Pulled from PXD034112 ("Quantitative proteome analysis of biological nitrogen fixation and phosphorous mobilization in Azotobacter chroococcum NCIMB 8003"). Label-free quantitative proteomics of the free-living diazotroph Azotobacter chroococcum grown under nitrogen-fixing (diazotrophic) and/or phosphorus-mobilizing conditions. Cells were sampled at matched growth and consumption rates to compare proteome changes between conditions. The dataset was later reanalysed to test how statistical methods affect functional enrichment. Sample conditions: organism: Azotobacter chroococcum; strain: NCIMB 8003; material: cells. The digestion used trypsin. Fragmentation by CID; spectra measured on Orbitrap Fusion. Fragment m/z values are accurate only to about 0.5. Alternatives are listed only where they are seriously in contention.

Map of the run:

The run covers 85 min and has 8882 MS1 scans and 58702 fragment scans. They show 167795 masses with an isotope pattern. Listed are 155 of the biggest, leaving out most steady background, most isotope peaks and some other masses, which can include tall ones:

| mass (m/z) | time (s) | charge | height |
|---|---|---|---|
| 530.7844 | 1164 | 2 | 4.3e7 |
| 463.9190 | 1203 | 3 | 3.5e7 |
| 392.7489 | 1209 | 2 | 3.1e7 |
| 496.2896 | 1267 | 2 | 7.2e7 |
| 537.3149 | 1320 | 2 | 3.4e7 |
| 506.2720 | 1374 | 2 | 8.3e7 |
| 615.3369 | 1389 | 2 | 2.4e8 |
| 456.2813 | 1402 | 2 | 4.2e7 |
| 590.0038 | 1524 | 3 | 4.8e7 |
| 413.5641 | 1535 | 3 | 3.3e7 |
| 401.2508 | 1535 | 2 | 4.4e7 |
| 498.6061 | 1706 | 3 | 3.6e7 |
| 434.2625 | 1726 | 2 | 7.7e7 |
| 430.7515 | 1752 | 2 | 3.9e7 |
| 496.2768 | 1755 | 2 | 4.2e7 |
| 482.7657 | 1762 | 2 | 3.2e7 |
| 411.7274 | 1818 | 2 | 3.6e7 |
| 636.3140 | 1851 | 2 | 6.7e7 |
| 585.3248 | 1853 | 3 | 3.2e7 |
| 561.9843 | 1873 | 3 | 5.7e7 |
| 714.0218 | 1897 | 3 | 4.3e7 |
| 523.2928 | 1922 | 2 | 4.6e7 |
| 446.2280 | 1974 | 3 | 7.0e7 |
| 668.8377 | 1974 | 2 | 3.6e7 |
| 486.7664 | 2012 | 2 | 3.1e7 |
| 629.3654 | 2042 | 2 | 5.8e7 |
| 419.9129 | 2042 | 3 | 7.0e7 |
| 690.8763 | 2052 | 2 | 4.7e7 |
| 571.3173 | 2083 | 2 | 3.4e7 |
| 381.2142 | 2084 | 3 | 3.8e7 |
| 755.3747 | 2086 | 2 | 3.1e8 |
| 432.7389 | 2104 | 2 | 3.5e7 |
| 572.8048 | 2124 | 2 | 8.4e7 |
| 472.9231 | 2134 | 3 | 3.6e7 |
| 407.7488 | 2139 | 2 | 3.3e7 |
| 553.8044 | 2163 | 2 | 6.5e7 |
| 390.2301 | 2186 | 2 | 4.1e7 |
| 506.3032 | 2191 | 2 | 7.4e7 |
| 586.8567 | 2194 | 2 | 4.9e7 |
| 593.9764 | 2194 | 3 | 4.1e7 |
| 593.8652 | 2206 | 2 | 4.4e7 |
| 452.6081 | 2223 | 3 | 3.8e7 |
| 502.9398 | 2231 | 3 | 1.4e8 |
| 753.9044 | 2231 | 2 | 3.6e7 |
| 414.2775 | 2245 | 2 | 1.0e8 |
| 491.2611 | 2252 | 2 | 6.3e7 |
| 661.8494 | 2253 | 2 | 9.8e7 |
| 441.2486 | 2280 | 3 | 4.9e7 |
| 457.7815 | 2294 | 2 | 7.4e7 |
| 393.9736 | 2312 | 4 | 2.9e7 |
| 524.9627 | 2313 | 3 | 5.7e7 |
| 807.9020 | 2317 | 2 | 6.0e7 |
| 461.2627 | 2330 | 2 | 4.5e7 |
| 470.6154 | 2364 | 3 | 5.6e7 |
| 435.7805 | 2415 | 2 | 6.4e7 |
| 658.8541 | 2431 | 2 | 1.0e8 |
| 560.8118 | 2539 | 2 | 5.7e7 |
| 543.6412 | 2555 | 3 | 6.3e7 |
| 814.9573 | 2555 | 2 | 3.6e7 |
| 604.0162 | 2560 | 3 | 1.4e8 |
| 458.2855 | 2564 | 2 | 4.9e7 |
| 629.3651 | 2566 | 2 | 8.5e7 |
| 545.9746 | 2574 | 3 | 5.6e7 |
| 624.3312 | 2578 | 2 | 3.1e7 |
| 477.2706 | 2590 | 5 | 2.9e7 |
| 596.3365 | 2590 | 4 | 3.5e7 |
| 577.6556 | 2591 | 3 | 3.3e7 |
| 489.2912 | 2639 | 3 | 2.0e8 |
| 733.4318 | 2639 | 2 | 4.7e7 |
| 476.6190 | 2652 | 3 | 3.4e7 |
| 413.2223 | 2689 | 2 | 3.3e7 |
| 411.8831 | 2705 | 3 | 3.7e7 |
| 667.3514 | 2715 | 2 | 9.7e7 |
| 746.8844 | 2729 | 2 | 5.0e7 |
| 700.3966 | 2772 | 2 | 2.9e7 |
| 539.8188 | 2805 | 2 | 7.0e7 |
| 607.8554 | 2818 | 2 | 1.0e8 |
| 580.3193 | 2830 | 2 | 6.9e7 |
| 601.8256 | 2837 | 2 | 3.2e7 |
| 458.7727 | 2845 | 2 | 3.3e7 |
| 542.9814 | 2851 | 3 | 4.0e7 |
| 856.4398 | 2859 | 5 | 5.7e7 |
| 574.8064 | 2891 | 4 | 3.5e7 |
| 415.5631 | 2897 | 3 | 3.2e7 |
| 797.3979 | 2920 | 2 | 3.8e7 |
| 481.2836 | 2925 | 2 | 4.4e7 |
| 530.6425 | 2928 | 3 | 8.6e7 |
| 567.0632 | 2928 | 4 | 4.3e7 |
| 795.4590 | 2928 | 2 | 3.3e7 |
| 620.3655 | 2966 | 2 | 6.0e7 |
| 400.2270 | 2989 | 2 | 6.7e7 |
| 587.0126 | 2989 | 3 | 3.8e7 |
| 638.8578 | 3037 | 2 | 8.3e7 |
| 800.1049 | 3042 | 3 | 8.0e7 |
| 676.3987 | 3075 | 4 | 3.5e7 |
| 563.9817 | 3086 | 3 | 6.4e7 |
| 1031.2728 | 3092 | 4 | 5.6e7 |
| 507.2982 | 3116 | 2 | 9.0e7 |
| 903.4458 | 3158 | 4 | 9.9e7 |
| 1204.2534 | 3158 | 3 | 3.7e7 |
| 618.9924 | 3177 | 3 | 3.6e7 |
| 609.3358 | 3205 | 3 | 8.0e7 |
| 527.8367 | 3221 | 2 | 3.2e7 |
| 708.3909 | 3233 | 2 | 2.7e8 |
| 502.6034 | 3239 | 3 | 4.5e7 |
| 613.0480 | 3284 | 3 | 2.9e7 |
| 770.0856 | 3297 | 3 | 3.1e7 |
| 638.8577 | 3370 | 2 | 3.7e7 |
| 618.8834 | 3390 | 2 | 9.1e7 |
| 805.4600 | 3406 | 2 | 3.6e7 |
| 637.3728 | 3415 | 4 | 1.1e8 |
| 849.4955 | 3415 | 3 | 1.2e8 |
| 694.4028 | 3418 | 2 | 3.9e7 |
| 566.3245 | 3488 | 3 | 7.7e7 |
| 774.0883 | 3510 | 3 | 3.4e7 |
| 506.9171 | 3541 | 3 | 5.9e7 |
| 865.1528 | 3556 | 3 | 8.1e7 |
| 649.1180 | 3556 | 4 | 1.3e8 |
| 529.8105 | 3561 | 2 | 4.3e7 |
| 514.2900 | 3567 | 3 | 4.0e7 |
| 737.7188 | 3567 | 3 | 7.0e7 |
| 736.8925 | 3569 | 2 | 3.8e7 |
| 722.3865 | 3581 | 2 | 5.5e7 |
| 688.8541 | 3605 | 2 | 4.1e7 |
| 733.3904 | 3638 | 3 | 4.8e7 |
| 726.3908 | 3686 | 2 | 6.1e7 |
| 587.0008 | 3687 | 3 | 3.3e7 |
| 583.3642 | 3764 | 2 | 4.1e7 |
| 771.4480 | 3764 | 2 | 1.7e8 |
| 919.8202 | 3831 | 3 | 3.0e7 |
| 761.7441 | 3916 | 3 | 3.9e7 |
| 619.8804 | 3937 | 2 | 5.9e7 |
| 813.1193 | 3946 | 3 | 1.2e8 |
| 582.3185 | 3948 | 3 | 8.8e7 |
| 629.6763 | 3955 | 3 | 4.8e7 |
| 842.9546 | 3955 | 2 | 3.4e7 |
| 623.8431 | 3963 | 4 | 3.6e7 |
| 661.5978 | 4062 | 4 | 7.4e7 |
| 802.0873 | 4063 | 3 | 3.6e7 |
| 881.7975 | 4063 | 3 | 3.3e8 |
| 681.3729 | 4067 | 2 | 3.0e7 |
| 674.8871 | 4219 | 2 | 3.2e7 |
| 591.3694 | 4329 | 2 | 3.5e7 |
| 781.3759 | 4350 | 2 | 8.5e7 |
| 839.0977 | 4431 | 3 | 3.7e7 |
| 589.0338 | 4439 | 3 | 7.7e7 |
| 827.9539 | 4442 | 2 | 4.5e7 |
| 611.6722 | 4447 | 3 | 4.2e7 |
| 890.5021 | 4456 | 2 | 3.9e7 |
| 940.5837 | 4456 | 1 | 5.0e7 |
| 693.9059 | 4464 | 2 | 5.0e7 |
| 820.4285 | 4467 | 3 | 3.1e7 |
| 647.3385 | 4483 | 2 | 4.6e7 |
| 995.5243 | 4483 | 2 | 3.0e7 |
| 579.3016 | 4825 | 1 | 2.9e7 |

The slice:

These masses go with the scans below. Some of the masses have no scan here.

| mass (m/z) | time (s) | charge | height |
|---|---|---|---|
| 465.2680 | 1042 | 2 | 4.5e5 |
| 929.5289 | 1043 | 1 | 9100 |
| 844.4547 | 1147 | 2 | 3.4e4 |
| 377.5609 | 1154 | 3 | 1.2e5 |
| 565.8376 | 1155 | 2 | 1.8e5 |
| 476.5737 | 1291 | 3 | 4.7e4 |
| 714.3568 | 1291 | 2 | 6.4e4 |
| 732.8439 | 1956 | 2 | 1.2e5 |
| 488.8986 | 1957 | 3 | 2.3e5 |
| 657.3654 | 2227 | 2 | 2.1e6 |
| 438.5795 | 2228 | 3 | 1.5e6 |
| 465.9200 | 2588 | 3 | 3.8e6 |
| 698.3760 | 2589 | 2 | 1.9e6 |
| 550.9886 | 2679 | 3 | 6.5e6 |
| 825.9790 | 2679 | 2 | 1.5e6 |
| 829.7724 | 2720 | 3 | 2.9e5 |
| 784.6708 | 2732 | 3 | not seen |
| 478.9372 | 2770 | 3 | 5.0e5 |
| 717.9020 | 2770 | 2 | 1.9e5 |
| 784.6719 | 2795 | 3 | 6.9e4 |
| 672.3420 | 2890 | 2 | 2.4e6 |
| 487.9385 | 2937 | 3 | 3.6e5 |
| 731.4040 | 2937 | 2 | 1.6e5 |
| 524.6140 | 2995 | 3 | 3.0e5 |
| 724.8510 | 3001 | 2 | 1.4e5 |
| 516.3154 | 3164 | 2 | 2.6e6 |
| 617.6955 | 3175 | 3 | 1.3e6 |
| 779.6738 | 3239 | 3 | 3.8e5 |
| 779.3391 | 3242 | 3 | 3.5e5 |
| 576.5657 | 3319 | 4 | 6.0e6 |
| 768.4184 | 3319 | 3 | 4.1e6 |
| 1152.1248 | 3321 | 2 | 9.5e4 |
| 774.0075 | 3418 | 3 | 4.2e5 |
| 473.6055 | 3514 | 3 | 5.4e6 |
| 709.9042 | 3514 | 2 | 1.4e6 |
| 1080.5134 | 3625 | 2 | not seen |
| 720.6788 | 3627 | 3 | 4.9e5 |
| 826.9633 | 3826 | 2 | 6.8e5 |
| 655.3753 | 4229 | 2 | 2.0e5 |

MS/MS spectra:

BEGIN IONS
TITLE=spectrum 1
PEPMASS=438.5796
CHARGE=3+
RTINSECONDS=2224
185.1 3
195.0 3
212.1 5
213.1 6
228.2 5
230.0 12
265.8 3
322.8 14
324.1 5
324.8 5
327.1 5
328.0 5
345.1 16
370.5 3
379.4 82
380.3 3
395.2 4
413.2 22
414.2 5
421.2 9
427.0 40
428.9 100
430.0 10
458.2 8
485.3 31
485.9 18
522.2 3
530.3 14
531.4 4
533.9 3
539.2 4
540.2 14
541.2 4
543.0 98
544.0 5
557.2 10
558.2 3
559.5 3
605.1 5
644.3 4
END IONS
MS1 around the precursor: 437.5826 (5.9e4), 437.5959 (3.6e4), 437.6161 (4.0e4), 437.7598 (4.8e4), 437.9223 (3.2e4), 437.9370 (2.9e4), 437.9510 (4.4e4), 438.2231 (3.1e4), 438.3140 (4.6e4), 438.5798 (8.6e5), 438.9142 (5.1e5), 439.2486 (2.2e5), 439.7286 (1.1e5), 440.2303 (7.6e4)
Peptide candidates:
- DNDLVINPTKGK (prob. 0.99)
Fragment assignments:
ion	m/z
b2-H2O	212.1
b2	230.0
y6(2+)	322.8
b3	345.1
y7(2+)	379.4
y8(2+)	428.9
b4	458.2
y9(2+)	485.3
y5	530.3
y5 isotope	531.4
b5-H2O	539.2
b5-NH3	540.2
b5-NH3 isotope	541.2
y10(2+)	543.0
b5	557.2
b5 isotope	558.2
y6	644.3

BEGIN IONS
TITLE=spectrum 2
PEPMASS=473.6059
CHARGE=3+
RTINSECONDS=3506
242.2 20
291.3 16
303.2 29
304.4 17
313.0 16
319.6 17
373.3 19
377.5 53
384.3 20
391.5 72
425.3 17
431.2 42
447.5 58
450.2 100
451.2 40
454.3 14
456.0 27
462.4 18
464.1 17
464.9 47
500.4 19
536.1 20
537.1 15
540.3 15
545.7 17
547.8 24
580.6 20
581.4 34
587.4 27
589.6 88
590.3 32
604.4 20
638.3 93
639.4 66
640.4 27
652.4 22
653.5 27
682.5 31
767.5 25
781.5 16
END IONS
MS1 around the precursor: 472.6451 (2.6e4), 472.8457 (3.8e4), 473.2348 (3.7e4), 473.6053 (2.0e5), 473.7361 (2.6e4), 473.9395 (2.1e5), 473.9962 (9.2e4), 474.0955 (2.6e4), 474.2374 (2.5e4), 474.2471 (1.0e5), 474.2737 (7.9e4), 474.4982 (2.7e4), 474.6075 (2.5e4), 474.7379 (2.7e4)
Peptide candidates:
- IKPISLEGMFQR (prob. 0.99)
Fragment assignments:
ion	m/z
b2	242.2
y4(2+)	291.3
y2	303.2
y6(2+)	384.3
b7(2+)	391.5
y3	450.2
y3 isotope	451.2
y4	581.4
y10(2+)	589.6
y5	638.3
b6	652.4
y11(2+)	653.5
y6	767.5
b7	781.5

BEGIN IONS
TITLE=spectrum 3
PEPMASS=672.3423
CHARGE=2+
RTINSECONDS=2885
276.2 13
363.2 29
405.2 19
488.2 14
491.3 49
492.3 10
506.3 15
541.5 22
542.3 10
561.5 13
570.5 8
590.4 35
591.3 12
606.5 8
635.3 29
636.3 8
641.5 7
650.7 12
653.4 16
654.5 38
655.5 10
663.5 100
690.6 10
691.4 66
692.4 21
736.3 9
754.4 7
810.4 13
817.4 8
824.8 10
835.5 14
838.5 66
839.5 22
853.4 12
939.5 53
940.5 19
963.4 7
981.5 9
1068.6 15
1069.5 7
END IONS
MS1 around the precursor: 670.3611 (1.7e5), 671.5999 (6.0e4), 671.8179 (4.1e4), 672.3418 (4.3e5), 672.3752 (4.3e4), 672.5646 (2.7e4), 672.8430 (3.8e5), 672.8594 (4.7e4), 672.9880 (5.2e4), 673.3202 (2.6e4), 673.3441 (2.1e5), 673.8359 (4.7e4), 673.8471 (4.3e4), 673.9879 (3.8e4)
Peptide candidates:
- FGAETFTVQSTR (prob. 0.99)
Fragment assignments:
ion	m/z
b3 or y2	276.2
y3	363.2
b4	405.2
b5-H2O	488.2
y4	491.3
y4 isotope	492.3
b5	506.3
y10-H2O(2+)	561.5
y10(2+)	570.5
y5	590.4
y5 isotope	591.3
b6-H2O	635.3
b6-H2O isotope	636.3
b6	653.4
p-H2O(2+)	663.5
y6	691.4
y6 isotope	692.4
b7-H2O	736.3
b7	754.4
b8-H2O	835.5
y7	838.5
y7 isotope	839.5
b8	853.4
y8	939.5
y8 isotope	940.5
b9-H2O	963.4
b9	981.5
y9	1068.6
y9 isotope	1069.5

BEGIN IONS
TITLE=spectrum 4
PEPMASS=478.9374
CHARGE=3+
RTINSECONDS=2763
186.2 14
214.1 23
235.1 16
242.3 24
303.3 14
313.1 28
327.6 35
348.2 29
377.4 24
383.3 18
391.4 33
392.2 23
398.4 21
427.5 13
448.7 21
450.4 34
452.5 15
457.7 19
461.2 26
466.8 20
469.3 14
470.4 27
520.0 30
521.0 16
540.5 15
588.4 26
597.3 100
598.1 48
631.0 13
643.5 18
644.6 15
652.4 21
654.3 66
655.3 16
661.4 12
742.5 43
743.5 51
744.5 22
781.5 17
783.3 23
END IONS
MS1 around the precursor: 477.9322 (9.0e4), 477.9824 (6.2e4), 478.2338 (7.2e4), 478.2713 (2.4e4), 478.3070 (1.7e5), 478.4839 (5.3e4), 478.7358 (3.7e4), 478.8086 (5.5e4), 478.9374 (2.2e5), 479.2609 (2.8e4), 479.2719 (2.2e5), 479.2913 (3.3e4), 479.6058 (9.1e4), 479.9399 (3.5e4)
Against scan 2, the neutral mass is about 15.99 Da heavier. Shared peaks include that scan's b2, b6, b7, b7(2+), y2 and y3. Shifted by that mass, divided by the ion's charge: that scan's y4 to 597.3, y5 to 654.3, y6 to 783.3, y11(2+) to 661.4.
Peptide candidates:
- IKPISLEGM[Oxidation]FQR (prob. 0.95)
Fragment assignments:
ion	m/z
a2	214.1
b2	242.3
y2	303.3
y5(2+)	327.6
b7(2+)	391.4
y7(2+)	448.7
y3	450.4
b4	452.5
y4	597.3
b11(2+)	631.0
b6	652.4
y5	654.3
y5 isotope	655.3
y11(2+)	661.4
b7	781.5
y6	783.3

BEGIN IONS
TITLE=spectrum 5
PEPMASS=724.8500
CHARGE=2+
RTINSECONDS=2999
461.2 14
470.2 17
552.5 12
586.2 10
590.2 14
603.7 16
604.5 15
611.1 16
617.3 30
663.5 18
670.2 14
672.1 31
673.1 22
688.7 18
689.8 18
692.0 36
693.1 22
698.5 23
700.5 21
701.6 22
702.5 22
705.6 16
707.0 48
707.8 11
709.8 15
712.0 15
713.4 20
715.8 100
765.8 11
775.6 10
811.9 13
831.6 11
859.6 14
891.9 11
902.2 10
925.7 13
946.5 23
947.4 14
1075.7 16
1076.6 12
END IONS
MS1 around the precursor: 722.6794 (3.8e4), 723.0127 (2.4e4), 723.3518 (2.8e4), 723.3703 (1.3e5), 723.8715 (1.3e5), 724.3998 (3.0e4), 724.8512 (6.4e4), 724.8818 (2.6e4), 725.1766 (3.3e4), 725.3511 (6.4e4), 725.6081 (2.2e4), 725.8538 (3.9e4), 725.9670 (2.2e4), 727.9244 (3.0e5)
Peptide candidates:
- ELMESELFGHEK (prob. 0.99)
Fragment assignments:
ion	m/z
y4	470.2
b5	590.2
y5	617.3
y6-NH3	713.4
p-H2O(2+)	715.8
y7	859.6
y8	946.5
y8 isotope	947.4

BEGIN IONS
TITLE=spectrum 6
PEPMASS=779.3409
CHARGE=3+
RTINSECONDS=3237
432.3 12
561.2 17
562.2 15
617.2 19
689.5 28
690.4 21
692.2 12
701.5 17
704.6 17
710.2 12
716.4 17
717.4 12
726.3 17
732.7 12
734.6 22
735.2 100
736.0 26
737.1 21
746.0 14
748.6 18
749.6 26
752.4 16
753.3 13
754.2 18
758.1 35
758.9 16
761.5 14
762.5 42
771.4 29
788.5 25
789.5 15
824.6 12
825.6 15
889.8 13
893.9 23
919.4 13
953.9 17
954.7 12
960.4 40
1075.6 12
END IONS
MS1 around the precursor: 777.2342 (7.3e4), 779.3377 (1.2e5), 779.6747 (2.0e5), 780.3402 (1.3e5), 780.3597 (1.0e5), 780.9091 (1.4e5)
Peptide candidates:
- MGEVHDGAATM[Oxidation]DWMVQEQER (prob. 0.75)
- MGEVHDGAATMDWM[Oxidation]VQEQER (prob. 0.10)
Same sequence; the site is what is uncertain.
Fragment assignments under the best match:
ion	m/z
y3	432.3
y4	561.2
y5	689.5
b7	726.3
y11(2+)	735.2
y6-NH3	771.4
y6	788.5
y6 isotope	789.5
b15(2+)	824.6
y7	919.4
y16(2+)	960.4

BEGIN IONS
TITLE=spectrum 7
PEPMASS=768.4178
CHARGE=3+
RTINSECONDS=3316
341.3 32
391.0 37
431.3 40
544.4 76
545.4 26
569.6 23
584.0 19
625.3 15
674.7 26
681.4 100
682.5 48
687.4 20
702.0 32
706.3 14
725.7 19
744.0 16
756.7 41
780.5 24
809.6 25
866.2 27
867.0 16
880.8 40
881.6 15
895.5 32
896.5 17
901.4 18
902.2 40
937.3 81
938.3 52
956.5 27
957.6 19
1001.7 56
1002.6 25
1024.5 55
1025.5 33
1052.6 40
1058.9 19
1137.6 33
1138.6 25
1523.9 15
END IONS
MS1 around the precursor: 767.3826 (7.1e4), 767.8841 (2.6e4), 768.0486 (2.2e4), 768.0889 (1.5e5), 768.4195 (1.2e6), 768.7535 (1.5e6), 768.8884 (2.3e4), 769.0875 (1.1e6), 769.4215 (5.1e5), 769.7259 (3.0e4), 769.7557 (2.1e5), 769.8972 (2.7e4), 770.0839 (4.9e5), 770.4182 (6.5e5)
Peptide candidates:
- EATEAAIRNPLLEDVHLQGAR (prob. 0.99)
Fragment assignments:
ion	m/z
y6(2+)	341.3
y7(2+)	391.0
y4 or b4	431.3
y5	544.4
y5 isotope	545.4
y10(2+)	569.6
b11(2+)	584.0
y17(3+) or b17(3+)	625.3
y12(2+)	674.7
y6	681.4
y6 isotope	682.5
y19(3+)	702.0
y20(3+)	725.7
y7	780.5
y14(2+)	809.6
y15(2+)	866.2
b16(2+)	880.8
y8	895.5
y8 isotope	896.5
y16(2+)	901.4
y17(2+) or b17(2+)	937.3
b9	956.5
b9 isotope	957.6
y18(2+)	1001.7
y9	1024.5
y9 isotope	1025.5
y10	1137.6
y10 isotope	1138.6
b14	1523.9

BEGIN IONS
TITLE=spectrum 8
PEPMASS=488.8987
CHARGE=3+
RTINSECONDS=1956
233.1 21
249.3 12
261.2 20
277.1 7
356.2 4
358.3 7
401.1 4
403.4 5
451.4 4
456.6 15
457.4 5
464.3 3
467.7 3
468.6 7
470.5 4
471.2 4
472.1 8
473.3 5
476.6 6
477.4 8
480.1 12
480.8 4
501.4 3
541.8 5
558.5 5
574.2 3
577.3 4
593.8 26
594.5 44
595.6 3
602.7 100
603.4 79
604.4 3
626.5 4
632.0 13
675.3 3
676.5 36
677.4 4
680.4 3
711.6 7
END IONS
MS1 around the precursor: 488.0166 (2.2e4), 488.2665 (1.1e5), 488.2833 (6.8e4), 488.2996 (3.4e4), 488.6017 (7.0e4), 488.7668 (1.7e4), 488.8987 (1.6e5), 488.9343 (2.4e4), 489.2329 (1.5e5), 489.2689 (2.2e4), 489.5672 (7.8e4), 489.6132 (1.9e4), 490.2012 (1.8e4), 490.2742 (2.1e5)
Peptide candidates:
- LFGSDDDDKPAER (prob. 0.99)
Fragment assignments:
ion	m/z
a2	233.1
b2	261.2
y4	472.1
y11-H2O(2+)	593.8
y11(2+)	602.7
y12(2+)	676.5

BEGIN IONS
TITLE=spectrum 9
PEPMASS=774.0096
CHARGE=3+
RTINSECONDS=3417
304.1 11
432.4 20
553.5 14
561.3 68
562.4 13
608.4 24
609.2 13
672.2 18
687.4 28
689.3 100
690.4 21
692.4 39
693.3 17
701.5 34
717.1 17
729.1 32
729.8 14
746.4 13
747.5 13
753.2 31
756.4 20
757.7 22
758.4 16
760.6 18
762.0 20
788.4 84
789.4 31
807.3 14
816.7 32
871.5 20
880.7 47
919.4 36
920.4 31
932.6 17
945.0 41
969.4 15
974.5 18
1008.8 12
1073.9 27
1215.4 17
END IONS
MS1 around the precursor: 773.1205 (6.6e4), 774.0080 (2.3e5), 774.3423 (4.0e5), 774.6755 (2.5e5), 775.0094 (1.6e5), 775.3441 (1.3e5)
Peptide candidates:
- MGEVHDGAATMDWMVQEQER (prob. 0.99)
Fragment assignments:
ion	m/z
y2	304.1
y3	432.4
y8(2+)	553.5
y4	561.3
y4 isotope	562.4
b12(2+)	608.4
y5	689.3
y5 isotope	690.4
b13-H2O(2+)	692.4
b13(2+)	701.5
y6	788.4
y6 isotope	789.4
b15-H2O(2+)	807.3
b15(2+)	816.7
b16-H2O(2+)	871.5
b16(2+)	880.7
y7	919.4
b17(2+)	945.0
b10	969.4
b18(2+)	1008.8
b19(2+)	1073.9
b12	1215.4

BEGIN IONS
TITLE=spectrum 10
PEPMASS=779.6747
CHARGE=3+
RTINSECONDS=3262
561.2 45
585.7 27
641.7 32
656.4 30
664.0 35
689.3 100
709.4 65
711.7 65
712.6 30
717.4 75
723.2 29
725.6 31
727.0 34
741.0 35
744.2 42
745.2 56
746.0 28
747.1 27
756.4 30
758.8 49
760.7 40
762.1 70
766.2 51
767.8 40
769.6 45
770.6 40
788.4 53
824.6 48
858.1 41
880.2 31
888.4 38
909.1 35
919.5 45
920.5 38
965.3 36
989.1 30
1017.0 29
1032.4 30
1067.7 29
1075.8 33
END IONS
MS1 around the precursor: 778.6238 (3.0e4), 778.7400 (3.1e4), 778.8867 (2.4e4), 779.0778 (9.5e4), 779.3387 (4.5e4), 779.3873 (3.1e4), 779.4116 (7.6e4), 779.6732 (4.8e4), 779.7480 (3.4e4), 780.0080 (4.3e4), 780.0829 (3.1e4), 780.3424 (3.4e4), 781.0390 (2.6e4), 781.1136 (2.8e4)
Peptide candidates:
- M[Oxidation]GEVHDGAATMDWMVQEQER picked at isotope +1 (prob. 0.55)
- MGEVHDGAATM[Oxidation]DWMVQEQER picked at isotope +1 (prob. 0.35)
Same sequence; the site is what is uncertain.
Fragment assignments under the best match:
ion	m/z
y4	561.2
y5	689.3
b13(2+)	709.4
y11(2+)	727.0
y6	788.4
b15(2+)	824.6
b16(2+)	888.4
y7	919.5
b18(2+)	1017.0

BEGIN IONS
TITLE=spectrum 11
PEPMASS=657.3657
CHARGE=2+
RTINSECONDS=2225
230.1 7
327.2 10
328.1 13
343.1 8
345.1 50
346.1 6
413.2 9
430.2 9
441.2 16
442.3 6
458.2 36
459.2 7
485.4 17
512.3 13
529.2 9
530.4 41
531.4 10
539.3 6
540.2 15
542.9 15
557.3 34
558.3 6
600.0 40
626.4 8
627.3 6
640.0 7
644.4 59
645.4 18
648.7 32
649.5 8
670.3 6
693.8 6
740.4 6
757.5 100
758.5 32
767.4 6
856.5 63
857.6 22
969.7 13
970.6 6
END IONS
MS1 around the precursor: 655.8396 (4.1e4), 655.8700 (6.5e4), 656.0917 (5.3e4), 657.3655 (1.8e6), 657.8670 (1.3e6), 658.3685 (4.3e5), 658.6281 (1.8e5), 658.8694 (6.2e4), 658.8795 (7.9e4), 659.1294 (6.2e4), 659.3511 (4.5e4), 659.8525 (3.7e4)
The same neutral mass as scan 1, at another charge and at about the same time. The peaks in common include that scan's b2, b3, b4, b5, y5, y6, y9(2+) and y10(2+).
Peptide candidates:
- DNDLVINPTKGK (prob. 0.99)
Fragment assignments:
ion	m/z
b2	230.1
b3-H2O	327.2
b3-NH3	328.1
b3	345.1
a4	430.2
b4-NH3	441.2
b4-NH3 isotope	442.3
b4	458.2
b4 isotope	459.2
y9(2+)	485.4
y5-H2O	512.3
a5	529.2
y5	530.4
y5 isotope	531.4
b5-H2O	539.3
b5-NH3	540.2
y10(2+)	542.9
b5	557.3
b5 isotope	558.3
y11(2+)	600.0
y6-H2O	626.4
y6	644.4
y6 isotope	645.4
p-H2O(2+)	648.7
b6	670.3
y7-NH3	740.4
y7	757.5
y7 isotope	758.5
b7-NH3	767.4
y8	856.5
y8 isotope	857.6
y9	969.7
y9 isotope	970.6

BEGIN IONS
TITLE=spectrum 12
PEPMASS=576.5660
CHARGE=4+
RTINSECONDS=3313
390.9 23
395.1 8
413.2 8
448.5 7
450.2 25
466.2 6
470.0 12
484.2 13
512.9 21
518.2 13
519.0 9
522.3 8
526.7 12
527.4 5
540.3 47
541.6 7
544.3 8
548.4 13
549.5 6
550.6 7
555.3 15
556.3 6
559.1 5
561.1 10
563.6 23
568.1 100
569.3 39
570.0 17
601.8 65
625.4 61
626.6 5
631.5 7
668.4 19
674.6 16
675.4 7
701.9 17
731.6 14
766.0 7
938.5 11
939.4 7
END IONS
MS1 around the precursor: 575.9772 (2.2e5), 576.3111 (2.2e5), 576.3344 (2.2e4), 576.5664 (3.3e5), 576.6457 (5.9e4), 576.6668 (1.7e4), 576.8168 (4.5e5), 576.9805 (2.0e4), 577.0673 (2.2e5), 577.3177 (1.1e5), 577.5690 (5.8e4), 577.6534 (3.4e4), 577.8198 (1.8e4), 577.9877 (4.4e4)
Same neutral mass as scan 7, at another charge and at about the same time. Shared peaks include that scan's y5, y7(2+), y10(2+), y12(2+) and y19(3+).
Peptide candidates:
- EATEAAIRNPLLEDVHLQGAR (prob. 0.99)
Fragment assignments:
ion	m/z
y7(2+)	390.9
y8(2+)	448.5
y12(3+)	450.2
b5-H2O	484.2
y9(2+)	512.9
y14(3+)	540.3
y5	544.3
b6-H2O	555.3
b6-H2O isotope	556.3
y10(2+)	569.3
y16(3+)	601.8
b12-H2O(2+)	631.5
b7-H2O or y18(3+)	668.4
y12(2+)	674.6
y19(3+)	701.9
y13(2+)	731.6
b9-H2O	938.5

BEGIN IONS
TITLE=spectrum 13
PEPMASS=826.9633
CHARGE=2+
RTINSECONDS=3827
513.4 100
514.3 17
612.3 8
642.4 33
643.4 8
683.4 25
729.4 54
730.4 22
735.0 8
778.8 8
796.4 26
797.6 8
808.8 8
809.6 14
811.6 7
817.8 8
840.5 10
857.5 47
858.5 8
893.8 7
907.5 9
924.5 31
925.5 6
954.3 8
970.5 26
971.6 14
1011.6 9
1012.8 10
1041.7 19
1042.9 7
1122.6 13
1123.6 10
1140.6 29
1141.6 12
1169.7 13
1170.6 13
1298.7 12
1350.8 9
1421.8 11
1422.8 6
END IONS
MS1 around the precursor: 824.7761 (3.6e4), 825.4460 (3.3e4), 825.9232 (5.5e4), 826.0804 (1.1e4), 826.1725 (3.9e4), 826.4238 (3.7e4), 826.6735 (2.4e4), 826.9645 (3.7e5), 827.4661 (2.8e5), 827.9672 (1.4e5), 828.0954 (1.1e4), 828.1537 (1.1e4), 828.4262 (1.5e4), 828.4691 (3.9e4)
Peptide candidates:
- IAGLEQALQSEPLAGR (prob. 0.99)
Fragment assignments:
ion	m/z
y5	513.4
y5 isotope	514.3
b6	612.3
y6	642.4
y6 isotope	643.4
b7	683.4
y7	729.4
y7 isotope	730.4
y14(2+)	735.0
b8	796.4
b8 isotope	797.6
y8-NH3	840.5
y8	857.5
y8 isotope	858.5
b9-NH3	907.5
b9	924.5
b9 isotope	925.5
y9	970.5
y9 isotope	971.6
b10	1011.6
y10	1041.7
y10 isotope	1042.9
b11-H2O	1122.6
b11	1140.6
b11 isotope	1141.6
y11	1169.7
y12	1298.7
b13	1350.8
b14	1421.8
b14 isotope	1422.8

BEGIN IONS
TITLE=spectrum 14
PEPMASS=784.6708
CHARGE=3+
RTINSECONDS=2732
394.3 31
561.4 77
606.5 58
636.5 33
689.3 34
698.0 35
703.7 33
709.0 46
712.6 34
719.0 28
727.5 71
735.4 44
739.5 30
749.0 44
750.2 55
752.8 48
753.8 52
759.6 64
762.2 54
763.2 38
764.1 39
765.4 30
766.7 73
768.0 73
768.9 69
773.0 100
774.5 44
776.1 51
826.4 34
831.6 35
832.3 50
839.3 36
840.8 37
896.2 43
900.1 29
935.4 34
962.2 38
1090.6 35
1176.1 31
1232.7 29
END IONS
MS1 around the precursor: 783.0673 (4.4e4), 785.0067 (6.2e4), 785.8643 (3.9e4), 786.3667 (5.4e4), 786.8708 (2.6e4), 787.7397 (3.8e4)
Relative to scan 9, this peptide measures about 31.98 Da heavier. The peaks in common include scan 9's y5. Moved by the same mass, divided by the ion's charge: that scan's b15(2+) to 832.3, b16(2+) to 896.2.
Peptide candidates:
- MGEVHDGAATM[Oxidation]DWM[Oxidation]VQEQER (prob. 0.65)
- M[Oxidation]GEVHDGAATMDWM[Oxidation]VQEQER (prob. 0.25)
Same sequence; the site is what is uncertain.
Fragment assignments under the best match:
ion	m/z
y4 or y8(2+)	561.4
y5	689.3
b15(2+)	832.3
b16(2+)	896.2
y15(2+)	900.1
y7	935.4

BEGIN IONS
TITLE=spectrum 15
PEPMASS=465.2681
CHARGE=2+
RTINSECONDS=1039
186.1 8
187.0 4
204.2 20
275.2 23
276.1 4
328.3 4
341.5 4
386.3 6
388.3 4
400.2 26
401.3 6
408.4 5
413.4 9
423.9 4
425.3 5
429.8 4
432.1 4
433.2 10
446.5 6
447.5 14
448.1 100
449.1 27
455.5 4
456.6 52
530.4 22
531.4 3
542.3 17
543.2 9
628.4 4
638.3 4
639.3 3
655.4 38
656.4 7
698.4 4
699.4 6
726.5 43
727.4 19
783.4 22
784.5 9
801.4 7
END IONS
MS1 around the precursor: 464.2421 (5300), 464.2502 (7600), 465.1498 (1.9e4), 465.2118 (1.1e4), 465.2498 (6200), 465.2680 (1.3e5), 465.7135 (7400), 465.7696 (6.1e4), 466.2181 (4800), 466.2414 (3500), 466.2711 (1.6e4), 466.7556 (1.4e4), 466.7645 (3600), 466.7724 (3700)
Peptide candidates:
- RQDAALAGK (prob. 0.99)
Fragment assignments:
ion	m/z
y2	204.2
y3	275.2
y4	388.3
b3	400.2
b3 isotope	401.3
p-H2O(2+)	456.6
y6	530.4
y6 isotope	531.4
b5	542.3
y7-NH3	628.4
b6-NH3	638.3
b6	655.4
b6 isotope	656.4
a7	698.4
b7	726.5
b7 isotope	727.4
b8	783.4
b8 isotope	784.5

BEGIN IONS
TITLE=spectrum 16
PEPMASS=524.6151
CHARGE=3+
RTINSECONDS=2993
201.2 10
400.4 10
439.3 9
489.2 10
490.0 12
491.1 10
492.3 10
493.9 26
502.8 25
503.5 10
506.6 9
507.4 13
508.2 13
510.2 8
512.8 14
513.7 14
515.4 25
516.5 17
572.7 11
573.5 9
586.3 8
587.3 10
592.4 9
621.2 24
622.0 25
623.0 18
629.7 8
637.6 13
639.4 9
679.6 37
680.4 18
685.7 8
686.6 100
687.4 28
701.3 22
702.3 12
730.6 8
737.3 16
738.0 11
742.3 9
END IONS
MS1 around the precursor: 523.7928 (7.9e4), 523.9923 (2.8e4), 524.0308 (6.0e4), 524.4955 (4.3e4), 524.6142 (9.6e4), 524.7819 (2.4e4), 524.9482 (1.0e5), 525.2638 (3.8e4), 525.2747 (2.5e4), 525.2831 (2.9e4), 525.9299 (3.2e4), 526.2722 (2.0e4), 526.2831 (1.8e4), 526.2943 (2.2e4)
Peptide candidates:
- VTNLDKSIDFYTR (prob. 0.95)
Fragment assignments:
ion	m/z
b2	201.2
y3	439.3
b9(2+)	493.9
y8(2+)	515.4
y9(2+)	572.7
y4	586.3
y10(2+)	629.7
y11(2+)	686.6
y5	701.3
y5 isotope	702.3
y12(2+)	737.3

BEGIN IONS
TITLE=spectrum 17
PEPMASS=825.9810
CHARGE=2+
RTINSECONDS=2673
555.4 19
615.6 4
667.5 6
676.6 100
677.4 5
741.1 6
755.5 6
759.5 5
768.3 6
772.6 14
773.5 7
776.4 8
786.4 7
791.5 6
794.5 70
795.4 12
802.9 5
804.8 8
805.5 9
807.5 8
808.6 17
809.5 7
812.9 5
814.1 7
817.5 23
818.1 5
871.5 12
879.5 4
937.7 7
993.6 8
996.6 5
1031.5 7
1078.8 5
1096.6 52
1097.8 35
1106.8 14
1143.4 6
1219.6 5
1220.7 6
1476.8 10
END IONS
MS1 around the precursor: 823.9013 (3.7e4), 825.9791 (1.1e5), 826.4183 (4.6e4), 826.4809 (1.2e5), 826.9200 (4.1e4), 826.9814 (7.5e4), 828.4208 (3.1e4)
Peptide candidates:
- VAEVRPQVGGILQER (prob. 0.99)
Fragment assignments:
ion	m/z
b5	555.4
y12(2+)	676.6
y13(2+)	741.1
y7-NH3	755.5
y7	772.6
y7 isotope	773.5
y8	871.5
b8	879.5
b10	993.6
y10	1096.6
y10 isotope	1097.8
b11	1106.8
b12	1219.6
b14	1476.8

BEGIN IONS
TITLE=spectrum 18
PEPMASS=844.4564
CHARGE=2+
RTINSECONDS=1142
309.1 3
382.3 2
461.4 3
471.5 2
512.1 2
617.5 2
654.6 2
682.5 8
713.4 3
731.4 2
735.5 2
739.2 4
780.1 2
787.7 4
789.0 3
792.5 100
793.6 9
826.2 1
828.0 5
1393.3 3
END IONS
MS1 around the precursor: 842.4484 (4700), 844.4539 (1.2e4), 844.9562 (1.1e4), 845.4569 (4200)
Peptide candidates: unassigned

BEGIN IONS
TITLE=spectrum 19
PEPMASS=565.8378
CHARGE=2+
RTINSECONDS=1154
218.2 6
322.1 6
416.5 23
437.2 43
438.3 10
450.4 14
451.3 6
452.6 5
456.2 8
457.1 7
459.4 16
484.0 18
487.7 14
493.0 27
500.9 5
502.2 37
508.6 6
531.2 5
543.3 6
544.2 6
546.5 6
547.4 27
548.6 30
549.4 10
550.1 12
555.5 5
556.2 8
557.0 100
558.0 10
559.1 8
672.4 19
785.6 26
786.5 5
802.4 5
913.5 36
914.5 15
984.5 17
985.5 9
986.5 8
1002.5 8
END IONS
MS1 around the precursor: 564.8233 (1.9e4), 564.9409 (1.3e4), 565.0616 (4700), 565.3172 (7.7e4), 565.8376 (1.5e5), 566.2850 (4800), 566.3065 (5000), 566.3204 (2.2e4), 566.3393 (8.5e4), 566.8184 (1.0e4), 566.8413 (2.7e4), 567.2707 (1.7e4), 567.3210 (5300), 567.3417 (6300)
Peptide candidates:
- LADRSELKAK (prob. 0.95)
Fragment assignments:
ion	m/z
y2	218.2
y7(2+)	416.5
b4	456.2
y4	459.4
b9(2+)	493.0
b5	543.3
p-H2O(2+)	557.0
b6	672.4
b7	785.6
b7 isotope	786.5
b8	913.5
b8 isotope	914.5
b9	984.5
b9 isotope	985.5

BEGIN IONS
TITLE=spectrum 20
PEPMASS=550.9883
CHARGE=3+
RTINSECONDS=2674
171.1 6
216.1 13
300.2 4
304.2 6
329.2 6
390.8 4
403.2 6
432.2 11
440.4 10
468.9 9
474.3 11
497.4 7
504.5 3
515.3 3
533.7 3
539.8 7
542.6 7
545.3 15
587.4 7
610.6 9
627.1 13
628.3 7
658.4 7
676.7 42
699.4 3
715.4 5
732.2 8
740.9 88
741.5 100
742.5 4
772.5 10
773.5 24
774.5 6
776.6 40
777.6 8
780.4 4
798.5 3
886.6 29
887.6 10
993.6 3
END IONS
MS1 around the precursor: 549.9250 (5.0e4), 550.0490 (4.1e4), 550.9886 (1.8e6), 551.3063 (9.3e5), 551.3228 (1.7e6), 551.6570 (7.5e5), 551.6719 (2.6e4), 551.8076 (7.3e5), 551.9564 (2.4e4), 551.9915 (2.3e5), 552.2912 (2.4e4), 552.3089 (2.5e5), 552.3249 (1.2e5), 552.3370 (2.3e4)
Same neutral mass as scan 17, at another charge and at about the same time. Shared peaks include scan 17's b10, y7, y12(2+) and y13(2+).
Peptide candidates:
- VAEVRPQVGGILQER (prob. 0.99)
Fragment assignments:
ion	m/z
b2	171.1
b3	300.2
y2	304.2
b7(2+)	390.8
y3	432.2
b8(2+)	440.4
b9(2+)	468.9
b10(2+)	497.4
y10-H2O(2+)	539.8
y4	545.3
b12(2+)	610.6
y11(2+)	627.1
y5	658.4
y12(2+)	676.7
y6	715.4
y13(2+)	740.9
y7	772.5
y14(2+)	776.6
b7	780.4
b10	993.6

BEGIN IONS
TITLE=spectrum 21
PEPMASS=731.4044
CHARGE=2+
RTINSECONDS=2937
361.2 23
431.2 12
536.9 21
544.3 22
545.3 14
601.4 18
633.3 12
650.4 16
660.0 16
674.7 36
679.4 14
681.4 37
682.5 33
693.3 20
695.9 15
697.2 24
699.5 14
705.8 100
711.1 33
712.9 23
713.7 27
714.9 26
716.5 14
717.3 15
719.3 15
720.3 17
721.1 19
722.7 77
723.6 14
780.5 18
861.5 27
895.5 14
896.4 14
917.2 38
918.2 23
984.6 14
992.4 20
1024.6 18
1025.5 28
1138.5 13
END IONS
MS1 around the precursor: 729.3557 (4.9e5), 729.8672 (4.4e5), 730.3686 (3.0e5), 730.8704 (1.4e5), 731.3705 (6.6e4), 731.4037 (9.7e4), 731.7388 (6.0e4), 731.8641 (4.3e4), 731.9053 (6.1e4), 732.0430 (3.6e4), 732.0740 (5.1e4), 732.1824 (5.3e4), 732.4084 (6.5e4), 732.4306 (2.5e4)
Against scan 7, this peptide measures about 841.44 Da lighter. Shared peaks include scan 7's y5, y6, y7, y8, y9 and y12(2+).
Peptide candidates:
- NPLLEDVHLQGAR (prob. 0.99)
Fragment assignments:
ion	m/z
y4	431.2
y5	544.3
y12(2+)	674.7
y6	681.4
p-H2O(2+)	722.7
y7	780.5
y8	895.5
y9	1024.6

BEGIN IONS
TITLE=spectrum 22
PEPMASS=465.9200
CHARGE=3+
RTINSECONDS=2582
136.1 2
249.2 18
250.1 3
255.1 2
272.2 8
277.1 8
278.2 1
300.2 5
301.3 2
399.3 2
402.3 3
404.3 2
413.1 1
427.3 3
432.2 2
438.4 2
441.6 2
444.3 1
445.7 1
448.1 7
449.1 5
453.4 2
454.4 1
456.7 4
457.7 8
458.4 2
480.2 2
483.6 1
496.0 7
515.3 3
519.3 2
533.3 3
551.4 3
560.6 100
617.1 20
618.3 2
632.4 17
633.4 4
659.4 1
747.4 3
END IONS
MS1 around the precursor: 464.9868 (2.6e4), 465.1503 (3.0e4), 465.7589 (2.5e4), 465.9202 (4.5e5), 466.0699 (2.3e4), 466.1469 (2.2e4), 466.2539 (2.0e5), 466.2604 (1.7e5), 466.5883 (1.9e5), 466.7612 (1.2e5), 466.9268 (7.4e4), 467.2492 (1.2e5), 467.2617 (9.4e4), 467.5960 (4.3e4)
Peptide candidates:
- YLEDRGFITPGK (prob. 0.99)
Fragment assignments:
ion	m/z
a2	249.2
b2	277.1
y4	402.3
y9(2+)	496.0
y5	515.3
y10-H2O(2+)	551.4
y10(2+)	560.6
y11(2+)	617.1

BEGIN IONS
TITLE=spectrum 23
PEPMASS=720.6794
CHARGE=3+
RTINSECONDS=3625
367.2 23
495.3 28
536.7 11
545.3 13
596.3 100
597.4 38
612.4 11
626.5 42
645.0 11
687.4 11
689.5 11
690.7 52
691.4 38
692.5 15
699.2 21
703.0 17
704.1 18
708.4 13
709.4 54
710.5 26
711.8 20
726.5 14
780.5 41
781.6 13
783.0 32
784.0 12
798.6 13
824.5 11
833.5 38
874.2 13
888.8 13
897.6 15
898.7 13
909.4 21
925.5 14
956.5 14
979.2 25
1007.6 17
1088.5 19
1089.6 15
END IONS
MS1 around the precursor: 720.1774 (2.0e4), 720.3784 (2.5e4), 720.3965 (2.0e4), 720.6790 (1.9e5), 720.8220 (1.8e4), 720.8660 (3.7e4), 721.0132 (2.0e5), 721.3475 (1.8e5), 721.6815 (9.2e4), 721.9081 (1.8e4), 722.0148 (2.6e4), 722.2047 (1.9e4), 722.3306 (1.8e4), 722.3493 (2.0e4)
Peptide candidates:
- AFEERYEYYEALTQYGK (prob. 0.99)
Fragment assignments:
ion	m/z
y3	367.2
y4	495.3
y9(2+)	536.7
y5	596.3
y5 isotope	597.4
b9(2+)	626.5
b10(2+)	690.7
y6	709.4
y6 isotope	710.5
b11(2+)	726.5
y7	780.5
y7 isotope	781.6
b12(2+)	783.0
b13-H2O(2+)	824.5
b13(2+)	833.5
b14(2+)	897.6
y8	909.4
b7	925.5
b15(2+)	979.2
b16(2+)	1007.6
b8	1088.5
b8 isotope	1089.6

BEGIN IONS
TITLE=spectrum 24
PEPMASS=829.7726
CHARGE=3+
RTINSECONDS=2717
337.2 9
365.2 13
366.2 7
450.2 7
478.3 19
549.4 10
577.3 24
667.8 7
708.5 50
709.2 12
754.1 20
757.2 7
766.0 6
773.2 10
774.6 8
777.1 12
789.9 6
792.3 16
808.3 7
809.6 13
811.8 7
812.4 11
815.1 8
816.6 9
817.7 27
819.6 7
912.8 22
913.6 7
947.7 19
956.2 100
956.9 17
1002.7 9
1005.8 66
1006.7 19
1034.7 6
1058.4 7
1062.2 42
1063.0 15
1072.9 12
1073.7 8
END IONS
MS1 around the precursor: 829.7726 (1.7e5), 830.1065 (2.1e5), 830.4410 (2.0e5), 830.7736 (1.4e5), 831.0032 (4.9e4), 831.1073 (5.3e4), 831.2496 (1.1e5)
Peptide candidates:
- LGGHLVSGHVDGVGEVISREENAR (prob. 0.45)
- LGGHLVSGHVDGVGEVLSREENAR (prob. 0.45)
I/L variants: identical fragment masses.
Fragment assignments under the best match:
ion	m/z
a4	337.2
b4	365.2
b5	478.3
a6	549.4
b6	577.3
y21(3+)	754.1
y14(2+)	766.0
y22(3+)	773.2
y6	774.6
y23(3+)	792.3
y17(2+)	912.8
y18(2+)	956.2
y19(2+)	1005.8
y20(2+)	1062.2

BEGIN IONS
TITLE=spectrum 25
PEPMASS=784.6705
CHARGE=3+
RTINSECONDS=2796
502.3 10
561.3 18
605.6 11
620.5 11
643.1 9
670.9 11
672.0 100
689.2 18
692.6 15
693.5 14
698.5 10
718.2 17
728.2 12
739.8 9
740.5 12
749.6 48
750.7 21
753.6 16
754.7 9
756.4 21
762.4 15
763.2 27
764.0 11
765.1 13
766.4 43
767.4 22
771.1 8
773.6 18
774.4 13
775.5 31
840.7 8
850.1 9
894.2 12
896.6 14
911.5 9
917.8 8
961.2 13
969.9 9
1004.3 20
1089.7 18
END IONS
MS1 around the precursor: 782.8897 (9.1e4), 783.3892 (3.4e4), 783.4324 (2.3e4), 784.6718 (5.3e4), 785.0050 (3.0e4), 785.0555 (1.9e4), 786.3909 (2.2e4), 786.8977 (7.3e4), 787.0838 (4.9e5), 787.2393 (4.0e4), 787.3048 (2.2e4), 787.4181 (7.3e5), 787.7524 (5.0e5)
Compared with scan 9, this peptide measures about 31.98 Da heavier. The peaks in common include scan 9's y4 and y5. Moved by the same mass, divided by the ion's charge: scan 9's b16(2+) to 896.6, b17(2+) to 961.2, b19(2+) to 1089.7.
Peptide candidates:
- MGEVHDGAATM[Oxidation]DWM[Oxidation]VQEQER (prob. 0.55)
- M[Oxidation]GEVHDGAATMDWM[Oxidation]VQEQER (prob. 0.20)
- M[Oxidation]GEVHDGAATM[Oxidation]DWMVQEQER (prob. 0.15)
Same sequence; the site is what is uncertain.
Fragment assignments under the best match:
ion	m/z
y4	561.3
y5	689.2
y10(2+)	692.6
b16(2+)	896.6
b17(2+)	961.2
b19(2+)	1089.7

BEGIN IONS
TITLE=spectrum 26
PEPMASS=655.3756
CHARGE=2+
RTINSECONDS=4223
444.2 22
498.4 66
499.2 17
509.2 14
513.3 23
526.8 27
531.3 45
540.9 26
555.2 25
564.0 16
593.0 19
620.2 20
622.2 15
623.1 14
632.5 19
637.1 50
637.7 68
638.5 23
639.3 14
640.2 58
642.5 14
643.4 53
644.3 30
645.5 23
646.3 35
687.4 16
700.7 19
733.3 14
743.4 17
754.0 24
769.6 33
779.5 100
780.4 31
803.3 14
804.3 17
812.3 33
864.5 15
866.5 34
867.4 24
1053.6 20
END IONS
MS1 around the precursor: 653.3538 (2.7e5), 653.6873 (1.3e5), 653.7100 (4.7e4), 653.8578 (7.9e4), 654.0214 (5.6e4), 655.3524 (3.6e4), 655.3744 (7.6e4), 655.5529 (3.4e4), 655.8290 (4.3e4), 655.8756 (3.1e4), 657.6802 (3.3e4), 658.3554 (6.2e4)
Peptide candidates:
- AGEWSPALPILR (prob. 0.85)
Fragment assignments:
ion	m/z
b4	444.2
y4	498.4
y4 isotope	499.2
b5-H2O	513.3
y9(2+)	526.8
b5	531.3
p-H2O(2+)	646.3
y7	779.5
y7 isotope	780.4
b8	812.3
y8	866.5
y8 isotope	867.4

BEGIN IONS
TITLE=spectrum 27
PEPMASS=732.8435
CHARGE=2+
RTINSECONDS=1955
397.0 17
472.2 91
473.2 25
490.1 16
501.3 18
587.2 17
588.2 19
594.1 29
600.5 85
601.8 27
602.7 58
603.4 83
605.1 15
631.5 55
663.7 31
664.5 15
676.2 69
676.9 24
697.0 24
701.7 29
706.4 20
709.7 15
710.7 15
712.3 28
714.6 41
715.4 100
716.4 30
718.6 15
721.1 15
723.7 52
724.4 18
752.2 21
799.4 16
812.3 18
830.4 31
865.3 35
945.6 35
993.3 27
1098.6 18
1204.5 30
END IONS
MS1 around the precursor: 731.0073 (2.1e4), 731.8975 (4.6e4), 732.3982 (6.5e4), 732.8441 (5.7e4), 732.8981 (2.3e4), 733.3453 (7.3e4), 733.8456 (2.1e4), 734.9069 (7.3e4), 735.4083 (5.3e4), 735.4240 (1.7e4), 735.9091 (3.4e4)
The same neutral mass as scan 8, in a different charge state and at about the same time. The peaks in common include scan 8's y4, y11(2+) and y12(2+).
Peptide candidates:
- LFGSDDDDKPAER (prob. 0.99)
Fragment assignments:
ion	m/z
y4	472.2
y4 isotope	473.2
y5	600.5
y11(2+)	602.7
y12(2+)	676.2
y6	715.4
y6 isotope	716.4
p-H2O(2+)	723.7
y7	830.4
b8	865.3
y8	945.6
b9	993.3
y11	1204.5

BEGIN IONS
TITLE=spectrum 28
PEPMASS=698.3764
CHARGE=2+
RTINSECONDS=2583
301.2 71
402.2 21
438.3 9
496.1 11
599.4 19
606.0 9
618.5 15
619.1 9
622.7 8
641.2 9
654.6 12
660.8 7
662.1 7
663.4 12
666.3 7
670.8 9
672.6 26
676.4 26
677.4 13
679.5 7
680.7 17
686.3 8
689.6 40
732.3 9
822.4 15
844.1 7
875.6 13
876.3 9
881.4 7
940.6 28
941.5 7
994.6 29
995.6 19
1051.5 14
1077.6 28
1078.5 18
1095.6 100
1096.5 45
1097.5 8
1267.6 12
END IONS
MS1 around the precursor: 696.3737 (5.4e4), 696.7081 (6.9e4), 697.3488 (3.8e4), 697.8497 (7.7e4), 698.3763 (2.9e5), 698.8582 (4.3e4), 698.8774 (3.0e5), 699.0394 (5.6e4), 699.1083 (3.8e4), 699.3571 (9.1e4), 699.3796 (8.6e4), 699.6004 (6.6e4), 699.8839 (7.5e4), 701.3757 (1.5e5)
Peptide candidates:
- YLEDRGFITPGK (prob. 0.99)
Fragment assignments:
ion	m/z
y3	301.2
y4	402.2
y8(2+)	438.3
y9(2+)	496.1
b5	677.4
p-H2O(2+)	689.6
y8	875.6
b7	881.4
b8	994.6
b8 isotope	995.6
b9-H2O	1077.6
b9-H2O isotope	1078.5
b9	1095.6
b9 isotope	1096.5

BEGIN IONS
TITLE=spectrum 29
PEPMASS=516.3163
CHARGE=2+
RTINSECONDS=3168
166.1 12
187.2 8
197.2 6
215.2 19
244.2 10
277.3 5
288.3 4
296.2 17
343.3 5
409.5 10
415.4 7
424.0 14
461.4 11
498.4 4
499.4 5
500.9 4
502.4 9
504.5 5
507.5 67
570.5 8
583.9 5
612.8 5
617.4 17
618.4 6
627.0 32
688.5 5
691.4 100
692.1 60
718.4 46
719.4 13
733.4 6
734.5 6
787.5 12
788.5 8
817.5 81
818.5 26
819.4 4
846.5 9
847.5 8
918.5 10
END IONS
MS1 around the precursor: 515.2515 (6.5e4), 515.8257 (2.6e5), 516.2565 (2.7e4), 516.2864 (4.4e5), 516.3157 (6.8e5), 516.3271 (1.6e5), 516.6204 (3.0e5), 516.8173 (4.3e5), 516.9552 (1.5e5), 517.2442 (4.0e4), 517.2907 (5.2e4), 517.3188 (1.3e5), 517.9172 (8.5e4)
Peptide candidates:
- ITVTDTILR (prob. 0.99)
Fragment assignments:
ion	m/z
a2	187.2
b2-H2O	197.2
b2	215.2
y2	288.3
b3-H2O	296.2
y7(2+)	409.5
b4	415.4
y4	502.4
p-H2O(2+)	507.5
y5	617.4
y5 isotope	618.4
y6	718.4
y6 isotope	719.4
y7	817.5
y7 isotope	818.5
y8	918.5

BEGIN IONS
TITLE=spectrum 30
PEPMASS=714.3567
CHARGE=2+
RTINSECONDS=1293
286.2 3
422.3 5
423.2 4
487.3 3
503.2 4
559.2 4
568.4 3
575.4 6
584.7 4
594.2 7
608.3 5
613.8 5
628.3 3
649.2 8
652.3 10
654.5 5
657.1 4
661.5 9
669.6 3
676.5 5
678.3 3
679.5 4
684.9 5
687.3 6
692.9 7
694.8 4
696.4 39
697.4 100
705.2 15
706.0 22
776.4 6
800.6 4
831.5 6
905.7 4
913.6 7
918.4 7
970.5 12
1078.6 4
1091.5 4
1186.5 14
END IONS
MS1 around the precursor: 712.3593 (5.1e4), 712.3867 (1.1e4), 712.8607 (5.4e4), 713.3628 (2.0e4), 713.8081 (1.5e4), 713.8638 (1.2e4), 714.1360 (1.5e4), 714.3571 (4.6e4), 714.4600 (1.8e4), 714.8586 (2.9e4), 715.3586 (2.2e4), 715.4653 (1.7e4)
Peptide candidates:
- LQSEGHSNESLAR (prob. 0.90)
Fragment assignments:
ion	m/z
a5	487.3
y5	575.4
b6	652.3
p-H2O(2+)	705.2
y7	776.4
y8	913.6
y9	970.5
y11	1186.5

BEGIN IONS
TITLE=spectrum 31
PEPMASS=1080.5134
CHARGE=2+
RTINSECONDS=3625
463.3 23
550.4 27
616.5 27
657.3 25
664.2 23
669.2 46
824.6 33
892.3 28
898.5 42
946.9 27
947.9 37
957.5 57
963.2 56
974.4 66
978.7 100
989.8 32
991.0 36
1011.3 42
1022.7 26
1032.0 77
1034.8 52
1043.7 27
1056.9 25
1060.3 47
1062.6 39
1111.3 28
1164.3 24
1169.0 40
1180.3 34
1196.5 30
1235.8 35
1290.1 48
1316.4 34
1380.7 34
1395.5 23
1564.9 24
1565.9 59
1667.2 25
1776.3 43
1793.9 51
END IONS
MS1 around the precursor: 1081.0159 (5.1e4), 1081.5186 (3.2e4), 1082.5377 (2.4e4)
Peptide candidates:
- AFEERYEYYEALTQYGK (prob. 0.90)
Fragment assignments:
ion	m/z
b5-NH3	616.5
y10	1235.8
b10	1380.7
b12	1564.9
b14	1793.9

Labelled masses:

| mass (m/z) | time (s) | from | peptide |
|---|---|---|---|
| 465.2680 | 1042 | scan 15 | RQDAALAGK |
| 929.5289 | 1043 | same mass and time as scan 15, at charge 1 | RQDAALAGK |
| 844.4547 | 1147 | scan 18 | not assigned |
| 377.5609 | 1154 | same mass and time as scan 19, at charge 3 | LADRSELKAK |
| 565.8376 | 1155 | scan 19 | LADRSELKAK |
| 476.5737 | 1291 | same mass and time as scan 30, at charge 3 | LQSEGHSNESLAR |
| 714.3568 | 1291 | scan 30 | LQSEGHSNESLAR |
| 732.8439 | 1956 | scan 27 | LFGSDDDDKPAER |
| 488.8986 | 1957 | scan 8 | LFGSDDDDKPAER |
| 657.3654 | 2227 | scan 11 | DNDLVINPTKGK |
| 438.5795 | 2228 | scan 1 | DNDLVINPTKGK |
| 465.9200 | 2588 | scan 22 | YLEDRGFITPGK |
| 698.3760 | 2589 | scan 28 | YLEDRGFITPGK |
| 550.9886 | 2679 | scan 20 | VAEVRPQVGGILQER |
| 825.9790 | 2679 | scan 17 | VAEVRPQVGGILQER |
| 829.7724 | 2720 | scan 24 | LGGHLVSGHVDGVGEVISREENAR (I or L uncertain) |
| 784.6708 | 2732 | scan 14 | MGEVHDGAATM[Oxidation]DWM[Oxidation]VQEQER (site uncertain) |
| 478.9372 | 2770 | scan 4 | IKPISLEGM[Oxidation]FQR |
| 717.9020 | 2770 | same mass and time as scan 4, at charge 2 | IKPISLEGM[Oxidation]FQR |
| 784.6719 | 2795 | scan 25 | MGEVHDGAATM[Oxidation]DWM[Oxidation]VQEQER (site uncertain) |
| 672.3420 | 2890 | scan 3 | FGAETFTVQSTR |
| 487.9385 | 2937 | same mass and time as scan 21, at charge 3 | NPLLEDVHLQGAR |
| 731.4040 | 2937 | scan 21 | NPLLEDVHLQGAR |
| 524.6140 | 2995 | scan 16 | VTNLDKSIDFYTR |
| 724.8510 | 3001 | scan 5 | ELMESELFGHEK |
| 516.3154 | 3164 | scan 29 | ITVTDTILR |
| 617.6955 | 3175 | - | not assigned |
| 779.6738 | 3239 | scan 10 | M[Oxidation]GEVHDGAATMDWMVQEQER picked at isotope +1 (site uncertain) |
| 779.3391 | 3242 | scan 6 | MGEVHDGAATM[Oxidation]DWMVQEQER (site uncertain) |
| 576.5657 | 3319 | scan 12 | EATEAAIRNPLLEDVHLQGAR |
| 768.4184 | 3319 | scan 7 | EATEAAIRNPLLEDVHLQGAR |
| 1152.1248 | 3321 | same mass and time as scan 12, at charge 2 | EATEAAIRNPLLEDVHLQGAR |
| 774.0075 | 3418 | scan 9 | MGEVHDGAATMDWMVQEQER |
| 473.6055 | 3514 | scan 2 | IKPISLEGMFQR |
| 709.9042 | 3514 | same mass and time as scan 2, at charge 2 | IKPISLEGMFQR |
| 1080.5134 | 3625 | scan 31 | AFEERYEYYEALTQYGK |
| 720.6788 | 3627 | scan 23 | AFEERYEYYEALTQYGK |
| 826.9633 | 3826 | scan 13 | IAGLEQALQSEPLAGR |
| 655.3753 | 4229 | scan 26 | AGEWSPALPILR |